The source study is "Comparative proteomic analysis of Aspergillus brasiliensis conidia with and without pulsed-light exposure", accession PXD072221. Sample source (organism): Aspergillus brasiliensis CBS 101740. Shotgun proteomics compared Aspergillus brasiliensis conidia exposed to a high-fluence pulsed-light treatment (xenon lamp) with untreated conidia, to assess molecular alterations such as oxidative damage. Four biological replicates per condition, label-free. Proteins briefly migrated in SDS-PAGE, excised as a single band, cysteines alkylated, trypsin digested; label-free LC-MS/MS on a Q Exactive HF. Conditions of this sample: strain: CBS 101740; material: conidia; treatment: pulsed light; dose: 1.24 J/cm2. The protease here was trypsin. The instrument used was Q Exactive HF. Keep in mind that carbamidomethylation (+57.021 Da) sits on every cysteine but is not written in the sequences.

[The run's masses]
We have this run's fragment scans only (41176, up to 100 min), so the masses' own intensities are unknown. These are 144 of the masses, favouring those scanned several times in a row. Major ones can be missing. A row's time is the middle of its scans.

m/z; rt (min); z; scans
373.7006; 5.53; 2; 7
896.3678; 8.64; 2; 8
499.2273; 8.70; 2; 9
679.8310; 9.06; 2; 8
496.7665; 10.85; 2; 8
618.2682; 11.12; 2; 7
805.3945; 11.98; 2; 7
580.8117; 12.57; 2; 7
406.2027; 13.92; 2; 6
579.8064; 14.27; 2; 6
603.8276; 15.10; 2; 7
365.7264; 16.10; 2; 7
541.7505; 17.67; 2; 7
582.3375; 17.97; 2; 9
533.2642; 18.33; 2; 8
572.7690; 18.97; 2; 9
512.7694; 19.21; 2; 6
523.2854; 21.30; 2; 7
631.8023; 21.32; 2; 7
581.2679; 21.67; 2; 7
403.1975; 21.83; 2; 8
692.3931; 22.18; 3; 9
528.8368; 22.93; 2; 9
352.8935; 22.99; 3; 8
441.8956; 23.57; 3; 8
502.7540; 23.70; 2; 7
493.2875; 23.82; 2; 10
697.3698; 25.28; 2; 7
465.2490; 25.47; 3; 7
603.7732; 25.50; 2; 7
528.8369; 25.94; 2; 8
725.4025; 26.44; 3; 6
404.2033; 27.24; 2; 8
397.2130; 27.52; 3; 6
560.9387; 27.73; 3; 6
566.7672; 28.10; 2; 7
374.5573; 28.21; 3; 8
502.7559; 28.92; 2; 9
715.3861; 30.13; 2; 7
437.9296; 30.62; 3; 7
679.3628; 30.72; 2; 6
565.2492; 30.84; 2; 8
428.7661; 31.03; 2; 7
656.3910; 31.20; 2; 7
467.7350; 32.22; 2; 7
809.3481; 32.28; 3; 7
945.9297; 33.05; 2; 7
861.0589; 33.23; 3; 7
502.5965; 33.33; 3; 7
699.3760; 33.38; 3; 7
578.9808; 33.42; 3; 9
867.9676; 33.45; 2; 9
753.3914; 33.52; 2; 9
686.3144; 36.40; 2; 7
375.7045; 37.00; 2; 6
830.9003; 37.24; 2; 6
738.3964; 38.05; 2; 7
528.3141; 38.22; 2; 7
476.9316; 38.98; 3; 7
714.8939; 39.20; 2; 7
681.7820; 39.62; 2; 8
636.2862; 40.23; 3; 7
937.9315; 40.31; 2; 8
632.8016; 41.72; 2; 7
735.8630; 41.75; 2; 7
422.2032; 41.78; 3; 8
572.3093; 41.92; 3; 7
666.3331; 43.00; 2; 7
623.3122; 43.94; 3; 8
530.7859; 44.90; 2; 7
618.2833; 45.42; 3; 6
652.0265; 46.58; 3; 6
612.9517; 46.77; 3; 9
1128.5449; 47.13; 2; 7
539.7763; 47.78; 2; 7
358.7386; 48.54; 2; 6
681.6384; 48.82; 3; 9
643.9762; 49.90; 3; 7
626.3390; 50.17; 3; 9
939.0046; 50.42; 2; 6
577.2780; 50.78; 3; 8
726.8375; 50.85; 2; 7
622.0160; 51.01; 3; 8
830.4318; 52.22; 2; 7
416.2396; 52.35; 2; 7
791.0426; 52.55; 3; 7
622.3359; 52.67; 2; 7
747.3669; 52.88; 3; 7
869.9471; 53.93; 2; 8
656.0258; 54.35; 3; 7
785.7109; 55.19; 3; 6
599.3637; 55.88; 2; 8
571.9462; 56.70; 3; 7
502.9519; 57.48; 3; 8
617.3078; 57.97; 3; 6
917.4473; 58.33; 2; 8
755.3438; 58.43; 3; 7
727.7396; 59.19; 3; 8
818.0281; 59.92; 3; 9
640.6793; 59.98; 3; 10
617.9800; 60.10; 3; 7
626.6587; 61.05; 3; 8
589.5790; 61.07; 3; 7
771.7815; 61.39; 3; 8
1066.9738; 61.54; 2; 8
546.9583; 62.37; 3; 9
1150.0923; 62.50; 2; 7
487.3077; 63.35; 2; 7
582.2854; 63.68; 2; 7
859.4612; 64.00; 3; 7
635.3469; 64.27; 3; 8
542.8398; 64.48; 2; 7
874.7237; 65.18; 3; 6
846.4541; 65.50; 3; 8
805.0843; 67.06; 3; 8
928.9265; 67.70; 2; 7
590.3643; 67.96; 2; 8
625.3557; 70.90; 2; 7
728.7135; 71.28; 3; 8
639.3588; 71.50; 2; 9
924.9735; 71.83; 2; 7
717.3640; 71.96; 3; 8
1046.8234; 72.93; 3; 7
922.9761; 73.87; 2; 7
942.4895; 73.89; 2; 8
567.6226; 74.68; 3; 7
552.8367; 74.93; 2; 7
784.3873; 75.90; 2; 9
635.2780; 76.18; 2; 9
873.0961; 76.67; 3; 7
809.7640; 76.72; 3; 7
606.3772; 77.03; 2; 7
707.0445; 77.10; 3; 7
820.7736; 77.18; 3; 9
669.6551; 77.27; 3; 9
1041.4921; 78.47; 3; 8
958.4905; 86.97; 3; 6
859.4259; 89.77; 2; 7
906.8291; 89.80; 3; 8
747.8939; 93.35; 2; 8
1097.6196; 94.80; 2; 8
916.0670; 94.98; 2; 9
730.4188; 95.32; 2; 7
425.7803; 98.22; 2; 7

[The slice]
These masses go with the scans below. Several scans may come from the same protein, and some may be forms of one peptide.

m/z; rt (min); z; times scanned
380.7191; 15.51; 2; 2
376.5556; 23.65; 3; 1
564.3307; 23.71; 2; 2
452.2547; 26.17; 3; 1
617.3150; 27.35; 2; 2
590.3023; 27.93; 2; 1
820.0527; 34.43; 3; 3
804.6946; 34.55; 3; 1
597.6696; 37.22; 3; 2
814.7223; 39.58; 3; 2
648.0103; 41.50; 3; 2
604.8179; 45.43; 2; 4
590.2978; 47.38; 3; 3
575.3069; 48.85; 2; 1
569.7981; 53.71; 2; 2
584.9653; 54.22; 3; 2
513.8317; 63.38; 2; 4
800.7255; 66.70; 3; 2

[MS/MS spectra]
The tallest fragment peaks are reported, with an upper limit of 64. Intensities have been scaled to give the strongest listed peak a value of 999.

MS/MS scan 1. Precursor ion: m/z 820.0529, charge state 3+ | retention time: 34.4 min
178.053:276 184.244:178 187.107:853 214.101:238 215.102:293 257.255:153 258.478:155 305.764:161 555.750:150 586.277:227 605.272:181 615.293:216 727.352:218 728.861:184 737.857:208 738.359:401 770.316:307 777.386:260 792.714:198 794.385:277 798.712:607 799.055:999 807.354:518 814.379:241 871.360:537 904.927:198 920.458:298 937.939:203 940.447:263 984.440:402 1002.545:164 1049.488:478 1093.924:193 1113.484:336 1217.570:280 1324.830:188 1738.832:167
Candidates, best first:
#1 DVGDKAGSVTDTAKEITTGGM[+15.9949]NM[+15.9949]K - 90%
From: Uncharacterized protein (ASPBRDRAFT_191808, A0A1L9UV60)
Fragment matches: y7 at 770.316, y8 at 871.360, y9 at 984.440, y10 at 1113.484, b2 at 215.102, b6 at 586.277, b13 at 1217.570, b15²⁺ at 737.857, b16²⁺ at 794.385, y6-CH4SO at 605.272, y10-CH4SO at 1049.488, b15-H2O²⁺ at 728.861, a2 at 187.107, precursor-CH4SO³⁺ at 798.712, precursor-NH3³⁺ at 814.379

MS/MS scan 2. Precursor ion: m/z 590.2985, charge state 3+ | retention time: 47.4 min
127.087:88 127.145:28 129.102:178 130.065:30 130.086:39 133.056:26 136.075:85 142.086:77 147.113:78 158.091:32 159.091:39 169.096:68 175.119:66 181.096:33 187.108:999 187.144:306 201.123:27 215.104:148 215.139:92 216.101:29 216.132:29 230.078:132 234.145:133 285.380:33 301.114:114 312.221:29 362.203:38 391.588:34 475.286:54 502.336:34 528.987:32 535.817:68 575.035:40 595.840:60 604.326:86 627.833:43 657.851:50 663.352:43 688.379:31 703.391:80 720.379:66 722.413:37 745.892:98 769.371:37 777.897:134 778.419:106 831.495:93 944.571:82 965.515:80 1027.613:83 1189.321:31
Candidates, best first:
#1 DVDNAYM[+15.9949]IKVELQSK - 99%
From: Keratin, type II cytoskeletal 2 epidermal (KRT2, P35908, Homo sapiens) (or a close relative), a common contaminant
Fragment matches: y1 at 147.113, y2 at 234.145, y3 at 362.203, y4 at 475.286, y5 at 604.326, y6 at 703.391, y7 at 831.495, y8 at 944.571, y10²⁺ at 627.833, y11²⁺ at 663.352, y12²⁺ at 720.379, y13²⁺ at 777.897, b2 at 215.104, y1-H2O at 129.102, y1-NH3 at 130.086, y2-H2O at 216.132, y9-CH4SO at 1027.613, y10-CH4SO²⁺ at 595.840, y12-CH4SO²⁺ at 688.379, y13-CH4SO²⁺ at 745.892, y13-NH3²⁺ at 769.371, a2 at 187.108, internal DN at 230.078, internal DNA at 301.114, immonium Y at 136.075

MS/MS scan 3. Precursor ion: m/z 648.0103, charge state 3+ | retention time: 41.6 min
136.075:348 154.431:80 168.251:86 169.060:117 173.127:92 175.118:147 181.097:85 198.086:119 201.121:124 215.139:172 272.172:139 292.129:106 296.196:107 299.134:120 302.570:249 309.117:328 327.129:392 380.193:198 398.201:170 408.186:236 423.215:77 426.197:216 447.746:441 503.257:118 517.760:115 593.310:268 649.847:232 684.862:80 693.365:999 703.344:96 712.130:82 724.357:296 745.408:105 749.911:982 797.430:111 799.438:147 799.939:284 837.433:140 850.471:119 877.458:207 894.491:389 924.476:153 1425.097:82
Candidates, best first:
#1 EGGTVLSIYQPPGNTRPR - 99%
From: Enoyl reductase (ER) domain-containing protein (ASPBRDRAFT_164088, A0A1L9U371)
Fragment matches: y1 at 175.118, y2 at 272.172, y7 at 797.430, y8 at 894.491, y8²⁺ at 447.746, y10²⁺ at 593.310, y11²⁺ at 649.847, y12²⁺ at 693.365, y13²⁺ at 749.911, y14²⁺ at 799.438, y8-NH3 at 877.458, y9-NH3²⁺ at 503.257, y12-NH3²⁺ at 684.862, b2-H2O at 169.060, b4-H2O at 327.129, b5-H2O at 426.197, internal TV-CO at 173.127, internal TV at 201.121, internal YQ at 292.129, internal QPPG at 380.193, immonium Y at 136.075

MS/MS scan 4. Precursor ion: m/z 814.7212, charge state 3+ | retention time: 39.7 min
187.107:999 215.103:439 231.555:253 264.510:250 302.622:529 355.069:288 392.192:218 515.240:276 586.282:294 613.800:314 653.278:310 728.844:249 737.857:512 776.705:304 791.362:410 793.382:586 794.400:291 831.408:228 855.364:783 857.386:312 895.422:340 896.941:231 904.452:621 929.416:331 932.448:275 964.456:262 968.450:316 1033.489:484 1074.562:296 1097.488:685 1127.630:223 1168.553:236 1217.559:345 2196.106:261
Relative to scan 1, the neutral mass is about 16.00 Da lighter. Recurring here: scan 1's b2, b6, b13, b15²⁺ and b16²⁺. Moved by the same mass: scan 1's y8 to 855.364, y9 to 968.450, y10 to 1097.488.
Candidates, best first:
#1 DVGDKAGSVTDTAKEITTGGM[+15.9949]NMK - 75%
#2 DVGDKAGSVTDTAKEITTGGMNM[+15.9949]K - 15%
The site of the modification is ambiguous.
From: Uncharacterized protein (ASPBRDRAFT_191808, A0A1L9UV60)
Fragment matches (first sequence): y3 at 392.192, y6 at 653.278, y8 at 855.364, y9 at 968.450, y10 at 1097.488, y19²⁺ at 964.456, b2 at 215.103, b5 at 515.240, b6 at 586.282, b13 at 1217.559, b15²⁺ at 737.857, b16²⁺ at 794.400, y9-CH4SO at 904.452, y10-CH4SO at 1033.489, b15-H2O²⁺ at 728.844, a2 at 187.107, precursor-CH4SO³⁺ at 793.382

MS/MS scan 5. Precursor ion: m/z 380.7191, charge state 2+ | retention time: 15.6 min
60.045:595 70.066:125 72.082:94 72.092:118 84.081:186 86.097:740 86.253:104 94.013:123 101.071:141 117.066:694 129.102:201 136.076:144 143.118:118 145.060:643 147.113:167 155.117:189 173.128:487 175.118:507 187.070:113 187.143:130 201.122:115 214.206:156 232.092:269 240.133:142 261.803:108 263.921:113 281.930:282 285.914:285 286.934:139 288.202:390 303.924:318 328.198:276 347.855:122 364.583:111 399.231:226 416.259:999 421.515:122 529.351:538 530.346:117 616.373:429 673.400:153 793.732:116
Candidates, best first:
#1 SGSLQIR - 99%
From: Uncharacterized protein (ASPBRDRAFT_191808, A0A1L9UV60)
Fragment matches: y1 at 175.118, y2 at 288.202, y3 at 416.259, y5 at 616.373, y6 at 673.400, b2 at 145.060, b3 at 232.092, y3-NH3 at 399.231, y6-H2O²⁺ at 328.198, a1 at 60.045, a2 at 117.066, internal SL-CO at 173.128, internal SL at 201.122, immonium L/I at 86.097, immonium Q at 101.071

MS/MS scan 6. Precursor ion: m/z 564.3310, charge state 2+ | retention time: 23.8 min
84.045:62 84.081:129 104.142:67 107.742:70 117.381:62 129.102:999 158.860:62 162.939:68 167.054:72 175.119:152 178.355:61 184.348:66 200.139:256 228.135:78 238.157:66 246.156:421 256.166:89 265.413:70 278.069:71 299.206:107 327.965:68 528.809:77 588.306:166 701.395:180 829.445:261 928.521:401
Candidates, best first:
#1 AKVQLNLDAR - 99%
From: Uncharacterized protein (ASPBRDRAFT_191808, A0A1L9UV60)
Fragment matches: y1 at 175.119, y2 at 246.156, y5 at 588.306, y6 at 701.395, y7 at 829.445, y8 at 928.521, y9²⁺ at 528.809, b2 at 200.139, b3 at 299.206, internal VQ at 228.135, immonium Q-NH3 at 84.045, immonium K-NH3 at 84.081

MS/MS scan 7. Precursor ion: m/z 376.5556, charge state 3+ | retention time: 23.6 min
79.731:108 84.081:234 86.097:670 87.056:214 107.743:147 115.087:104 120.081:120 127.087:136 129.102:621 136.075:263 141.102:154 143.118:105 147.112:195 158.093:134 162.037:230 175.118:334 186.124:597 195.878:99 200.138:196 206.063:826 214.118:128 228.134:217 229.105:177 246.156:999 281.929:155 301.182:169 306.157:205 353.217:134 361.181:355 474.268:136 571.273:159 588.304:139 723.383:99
The same neutral mass as scan 6, in a different charge state and at about the same time. Recurring here: scan 6's b2, y1, y2 and y5.
Candidates, best first:
#1 AKVQLNLDAR - 99%
From: Uncharacterized protein (ASPBRDRAFT_191808, A0A1L9UV60)
Fragment matches: y1 at 175.118, y2 at 246.156, y3 at 361.181, y4 at 474.268, y5 at 588.304, b2 at 200.138, y1-NH3 at 158.093, b3-H2O²⁺ at 141.102, immonium K-NH3 at 84.081, immonium L/I at 86.097, immonium N at 87.056

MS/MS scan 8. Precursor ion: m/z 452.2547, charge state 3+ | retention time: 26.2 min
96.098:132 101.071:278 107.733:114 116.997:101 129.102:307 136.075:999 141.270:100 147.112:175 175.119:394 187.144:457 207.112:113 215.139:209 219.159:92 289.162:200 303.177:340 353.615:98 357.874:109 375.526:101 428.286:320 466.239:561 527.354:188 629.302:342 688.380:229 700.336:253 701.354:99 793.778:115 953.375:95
Candidates, best first:
#1 KVTVVQAYYAGR - 99%
From: Fatty acid synthase subunit beta (ASPBRDRAFT_194025, A0A1L9UV02)
Fragment matches: y1 at 175.119, y3 at 303.177, y4 at 466.239, y5 at 629.302, y6 at 700.336, b4 at 428.286, b5 at 527.354, immonium Q at 101.071, immonium Y at 136.075

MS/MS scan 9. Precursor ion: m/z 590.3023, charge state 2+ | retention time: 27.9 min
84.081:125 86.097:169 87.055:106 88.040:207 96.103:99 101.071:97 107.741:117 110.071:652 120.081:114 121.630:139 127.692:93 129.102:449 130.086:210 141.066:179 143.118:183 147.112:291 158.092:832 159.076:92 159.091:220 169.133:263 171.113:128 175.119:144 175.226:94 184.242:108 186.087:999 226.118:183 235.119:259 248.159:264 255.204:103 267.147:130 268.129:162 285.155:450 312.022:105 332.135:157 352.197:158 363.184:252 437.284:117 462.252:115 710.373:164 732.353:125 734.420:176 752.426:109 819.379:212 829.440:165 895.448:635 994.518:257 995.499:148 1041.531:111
Candidates, best first:
#1 NAVGQTFVDTK - 99%
From: Fatty acid synthase subunit beta (ASPBRDRAFT_194025, A0A1L9UV02)
Fragment matches: y1 at 147.112, y2 at 248.159, y3 at 363.184, y4 at 462.252, y6 at 710.373, y8 at 895.448, y9 at 994.518, b2 at 186.087, b3 at 285.155, y1-H2O at 129.102, y1-NH3 at 130.086, b3-H2O at 267.147, b3-NH3 at 268.129, a1 at 87.055, a2 at 158.092, internal AV-CO at 143.118, internal AV at 171.113, immonium K-NH3 at 84.081, immonium D at 88.040, immonium Q at 101.071, immonium F at 120.081

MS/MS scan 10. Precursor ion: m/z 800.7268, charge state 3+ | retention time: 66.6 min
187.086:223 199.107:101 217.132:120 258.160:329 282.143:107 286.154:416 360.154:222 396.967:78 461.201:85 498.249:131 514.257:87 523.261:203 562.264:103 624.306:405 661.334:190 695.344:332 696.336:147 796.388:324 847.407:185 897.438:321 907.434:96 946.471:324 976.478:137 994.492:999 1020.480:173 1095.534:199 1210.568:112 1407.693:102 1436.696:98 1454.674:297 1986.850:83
Candidates, best first:
#1 VWFGNKDVPFDTPTTATFSGGR - 99%
From: Fatty acid synthase subunit beta (ASPBRDRAFT_194025, A0A1L9UV02)
Fragment matches: y5 at 523.261, y6 at 624.306, y7 at 695.344, y8 at 796.388, y9 at 897.438, y10 at 994.492, y11 at 1095.534, y12 at 1210.568, y14 at 1454.674, b2 at 286.154, b7 at 847.407, b8 at 946.471, y10-H2O at 976.478, a2 at 258.160, internal TP at 199.107, internal PFD at 360.154, internal PFDT at 461.201

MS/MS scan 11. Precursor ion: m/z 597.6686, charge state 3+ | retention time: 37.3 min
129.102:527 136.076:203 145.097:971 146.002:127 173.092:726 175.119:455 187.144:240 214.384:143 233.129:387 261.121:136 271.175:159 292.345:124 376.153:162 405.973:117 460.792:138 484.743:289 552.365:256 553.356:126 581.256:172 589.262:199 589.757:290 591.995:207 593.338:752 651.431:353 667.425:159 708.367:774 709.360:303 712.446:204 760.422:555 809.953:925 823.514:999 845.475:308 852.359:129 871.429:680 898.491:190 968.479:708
Candidates, best first:
#1 TAVGRPLKPYDSALFR - 99%
From: Fatty acid synthase subunit beta (ASPBRDRAFT_194025, A0A1L9UV02)
Fragment matches: y1 at 175.119, y5 at 593.338, y6 at 708.367, y7 at 871.429, y8 at 968.479, y8²⁺ at 484.743, y13²⁺ at 760.422, y14²⁺ at 809.953, y15²⁺ at 845.475, b2 at 173.092, b8 at 823.514, b9²⁺ at 460.792, a2 at 145.097, precursor-NH3³⁺ at 591.995, internal PY-CO at 233.129, internal PY at 261.121, internal PYD at 376.153, immonium Y at 136.076

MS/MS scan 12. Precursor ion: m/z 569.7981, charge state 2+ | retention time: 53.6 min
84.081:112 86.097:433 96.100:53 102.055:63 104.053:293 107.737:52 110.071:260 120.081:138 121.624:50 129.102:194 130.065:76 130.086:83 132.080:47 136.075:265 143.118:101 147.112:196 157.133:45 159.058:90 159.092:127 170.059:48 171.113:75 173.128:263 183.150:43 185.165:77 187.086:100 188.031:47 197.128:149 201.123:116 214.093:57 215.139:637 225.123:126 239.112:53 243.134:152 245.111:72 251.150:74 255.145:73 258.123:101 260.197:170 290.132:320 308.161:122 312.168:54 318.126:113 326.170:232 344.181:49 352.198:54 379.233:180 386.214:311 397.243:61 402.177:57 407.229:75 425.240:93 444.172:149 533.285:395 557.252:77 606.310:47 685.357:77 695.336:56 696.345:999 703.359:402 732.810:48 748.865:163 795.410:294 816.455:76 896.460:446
Candidates, best first:
#1 ELTVYFGGPR - 99%
From: Fatty acid synthase subunit beta (ASPBRDRAFT_194025, A0A1L9UV02)
Fragment matches: y4 at 386.214, y5 at 533.285, y6 at 696.345, y7 at 795.410, y8 at 896.460, b2 at 243.134, b3 at 344.181, b5 at 606.310, y2-NH3 at 255.145, y3-NH3 at 312.168, b2-H2O at 225.123, b3-H2O at 326.170, b4-H2O at 425.240, a1 at 102.055, a2 at 215.139, internal TV-CO at 173.128, internal TV at 201.123, immonium L/I at 86.097, immonium F at 120.081, immonium Y at 136.075

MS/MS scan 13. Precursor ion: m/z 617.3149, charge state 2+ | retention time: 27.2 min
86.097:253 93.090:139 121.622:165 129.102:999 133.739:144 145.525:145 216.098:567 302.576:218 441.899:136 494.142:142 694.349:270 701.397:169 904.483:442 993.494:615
Candidates, best first:
#1 TNNPIFQNASK - 90%
From: Tricalbin (ASPBRDRAFT_34995, A0A1L9U4F8)
Fragment matches: y6 at 694.349, y8 at 904.483, b2 at 216.098, y1-H2O at 129.102, immonium L/I at 86.097

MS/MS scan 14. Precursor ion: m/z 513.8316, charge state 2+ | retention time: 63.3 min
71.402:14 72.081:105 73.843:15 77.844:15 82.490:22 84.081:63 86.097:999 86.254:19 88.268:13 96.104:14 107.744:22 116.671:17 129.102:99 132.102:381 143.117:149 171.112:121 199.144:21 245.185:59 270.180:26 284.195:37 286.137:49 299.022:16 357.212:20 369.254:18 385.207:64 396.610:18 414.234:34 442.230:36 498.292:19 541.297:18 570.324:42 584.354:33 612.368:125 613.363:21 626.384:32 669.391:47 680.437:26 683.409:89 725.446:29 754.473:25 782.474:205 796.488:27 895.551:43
Candidates, best first:
#1 VKGEVVIGLL - 99%
From: Uncharacterized protein (ASPBRDRAFT_191808, A0A1L9UV60)
Fragment matches: y1 at 132.102, y2 at 245.185, b4 at 414.234, b6 at 612.368, b7 at 725.446, b8 at 782.474, b9 at 895.551, y3-H2O at 284.195, a8 at 754.473, internal IG-CO at 143.117, internal IG at 171.112, internal VV at 199.144, internal VIG at 270.180, internal GEV at 286.137, internal GEVV at 385.207, immonium V at 72.081, immonium K-NH3 at 84.081, immonium L/I at 86.097

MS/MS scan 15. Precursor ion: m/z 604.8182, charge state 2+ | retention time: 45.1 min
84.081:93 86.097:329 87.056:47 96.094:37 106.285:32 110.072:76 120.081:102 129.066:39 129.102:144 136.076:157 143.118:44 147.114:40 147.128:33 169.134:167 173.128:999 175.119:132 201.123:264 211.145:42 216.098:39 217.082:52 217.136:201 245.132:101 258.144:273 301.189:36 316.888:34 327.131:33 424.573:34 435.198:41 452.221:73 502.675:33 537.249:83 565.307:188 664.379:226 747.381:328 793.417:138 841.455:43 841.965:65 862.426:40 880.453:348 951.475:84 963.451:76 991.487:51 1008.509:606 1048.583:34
Candidates, best first:
#1 SLGASEVLNYR - 99%
From: Enoyl reductase (ER) domain-containing protein (ASPBRDRAFT_164088, A0A1L9U371)
Fragment matches: y1 at 175.119, y3 at 452.221, y4 at 565.307, y5 at 664.379, y6 at 793.417, y7 at 880.453, y8 at 951.475, y9 at 1008.509, b2 at 201.123, b3 at 258.144, y3-NH3 at 435.198, y9-NH3 at 991.487, a2 at 173.128, internal GA at 129.066, internal GAS at 216.098, internal SE at 217.082, immonium L/I at 86.097, immonium N at 87.056, immonium Y at 136.076

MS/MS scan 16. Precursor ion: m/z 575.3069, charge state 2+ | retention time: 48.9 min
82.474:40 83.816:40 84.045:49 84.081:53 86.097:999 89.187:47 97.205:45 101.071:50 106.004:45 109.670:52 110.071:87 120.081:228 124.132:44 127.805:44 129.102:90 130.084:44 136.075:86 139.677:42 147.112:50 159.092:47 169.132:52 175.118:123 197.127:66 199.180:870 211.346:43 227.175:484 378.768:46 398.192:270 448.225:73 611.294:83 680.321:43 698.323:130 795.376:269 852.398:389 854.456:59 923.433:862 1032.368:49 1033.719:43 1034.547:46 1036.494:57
Candidates, best first:
#1 LLAGPSYSWR - 99%
From: Fatty acid synthase subunit beta (ASPBRDRAFT_194025, A0A1L9UV02)
Fragment matches: y1 at 175.118, y3 at 448.225, y4 at 611.294, y5 at 698.323, y6 at 795.376, y6²⁺ at 398.192, y7 at 852.398, y8 at 923.433, b2 at 227.175, a2 at 199.180, immonium L/I at 86.097, immonium Y at 136.075, immonium W at 159.092

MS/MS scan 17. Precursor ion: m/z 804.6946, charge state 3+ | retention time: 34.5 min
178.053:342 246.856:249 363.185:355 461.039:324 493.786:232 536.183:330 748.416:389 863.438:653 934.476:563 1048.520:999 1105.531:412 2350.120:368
Candidates, best first:
#1 QNYM[+15.9949]SM[+15.9949]TFETVNADGSIKSEK - 90%
From: Fatty acid synthase subunit beta (ASPBRDRAFT_194025, A0A1L9UV02)
Fragment matches: y3 at 363.185, y7 at 748.416, y8 at 863.438, y9 at 934.476, y10 at 1048.520

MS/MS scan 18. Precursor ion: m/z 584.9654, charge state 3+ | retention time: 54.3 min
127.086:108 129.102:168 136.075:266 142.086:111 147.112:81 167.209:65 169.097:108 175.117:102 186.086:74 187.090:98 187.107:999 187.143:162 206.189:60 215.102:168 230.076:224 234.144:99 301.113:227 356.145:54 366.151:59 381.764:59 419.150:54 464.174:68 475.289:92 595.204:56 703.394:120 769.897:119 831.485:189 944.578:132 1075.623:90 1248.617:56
Relative to scan 2, the neutral mass is about 16.00 Da lighter. Recurring here: scan 2's b2, y1, y2, y4, y6, y7 and y8. Moved by the same mass, divided by the ion's charge: that scan's y13²⁺ to 769.897.
Candidates, best first:
#1 DVDNAYMIKVELQSK - 99%
From: Keratin, type II cytoskeletal 2 epidermal (KRT2, P35908, Homo sapiens) (or a close relative), a common contaminant
Fragment matches: y1 at 147.112, y2 at 234.144, y4 at 475.289, y6 at 703.394, y7 at 831.485, y8 at 944.578, y9 at 1075.623, y13²⁺ at 769.897, b2 at 215.102, y1-H2O at 129.102, a2 at 187.107, internal NA at 186.086, internal DN at 230.076, internal DNA at 301.113, internal DNAY at 464.174, immonium Y at 136.075

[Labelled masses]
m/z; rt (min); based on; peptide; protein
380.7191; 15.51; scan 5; SGSLQIR; Uncharacterized protein (A0A1L9UV60)
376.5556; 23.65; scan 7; AKVQLNLDAR; Uncharacterized protein (A0A1L9UV60)
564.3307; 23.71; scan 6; AKVQLNLDAR; Uncharacterized protein (A0A1L9UV60)
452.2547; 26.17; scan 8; KVTVVQAYYAGR; Fatty acid synthase subunit beta (A0A1L9UV02)
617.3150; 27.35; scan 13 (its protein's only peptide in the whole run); TNNPIFQNASK; Tricalbin (A0A1L9U4F8) (rests on one peptide)
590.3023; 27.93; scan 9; NAVGQTFVDTK; Fatty acid synthase subunit beta (A0A1L9UV02)
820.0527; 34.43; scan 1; DVGDKAGSVTDTAKEITTGGM[+15.9949]NM[+15.9949]K; Uncharacterized protein (A0A1L9UV60)
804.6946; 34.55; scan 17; QNYM[+15.9949]SM[+15.9949]TFETVNADGSIKSEK; Fatty acid synthase subunit beta (A0A1L9UV02)
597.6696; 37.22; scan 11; TAVGRPLKPYDSALFR; Fatty acid synthase subunit beta (A0A1L9UV02)
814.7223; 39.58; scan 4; DVGDKAGSVTDTAKEITTGGM[+15.9949]NMK (site uncertain); Uncharacterized protein (A0A1L9UV60)
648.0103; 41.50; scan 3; EGGTVLSIYQPPGNTRPR; Enoyl reductase (ER) domain-containing protein (A0A1L9U371)
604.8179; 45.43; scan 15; SLGASEVLNYR; Enoyl reductase (ER) domain-containing protein (A0A1L9U371)
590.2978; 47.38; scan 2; DVDNAYM[+15.9949]IKVELQSK; KRT2 of Homo sapiens (or a close relative), a contaminant
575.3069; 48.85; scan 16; LLAGPSYSWR; Fatty acid synthase subunit beta (A0A1L9UV02)
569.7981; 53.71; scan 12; ELTVYFGGPR; Fatty acid synthase subunit beta (A0A1L9UV02)
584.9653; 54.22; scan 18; DVDNAYMIKVELQSK; KRT2 of Homo sapiens (or a close relative), a contaminant
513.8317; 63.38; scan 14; VKGEVVIGLL; Uncharacterized protein (A0A1L9UV60)
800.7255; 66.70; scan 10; VWFGNKDVPFDTPTTATFSGGR; Fatty acid synthase subunit beta (A0A1L9UV02)

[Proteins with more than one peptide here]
- Scans 1, 4, 5, 6, 7 and 14: 4 peptides of Uncharacterized protein (ASPBRDRAFT_191808, A0A1L9UV60). These scans cover residues 123-146, 160-166 and 173-192 of its 192 residues.
- Scans 3 and 15: 2 peptides of Enoyl reductase (ER) domain-containing protein (ASPBRDRAFT_164088, A0A1L9U371). These scans cover residues 194-204 and 242-259 of its 328 residues.
- Scans 8, 9, 10, 11, 12, 16 and 17: 7 peptides of Fatty acid synthase subunit beta (ASPBRDRAFT_194025, A0A1L9UV02). These scans cover residues 133-160, 583-593, 1162-1171, 1291-1312, 1743-1752 and 1758-1778 of its 2088 residues.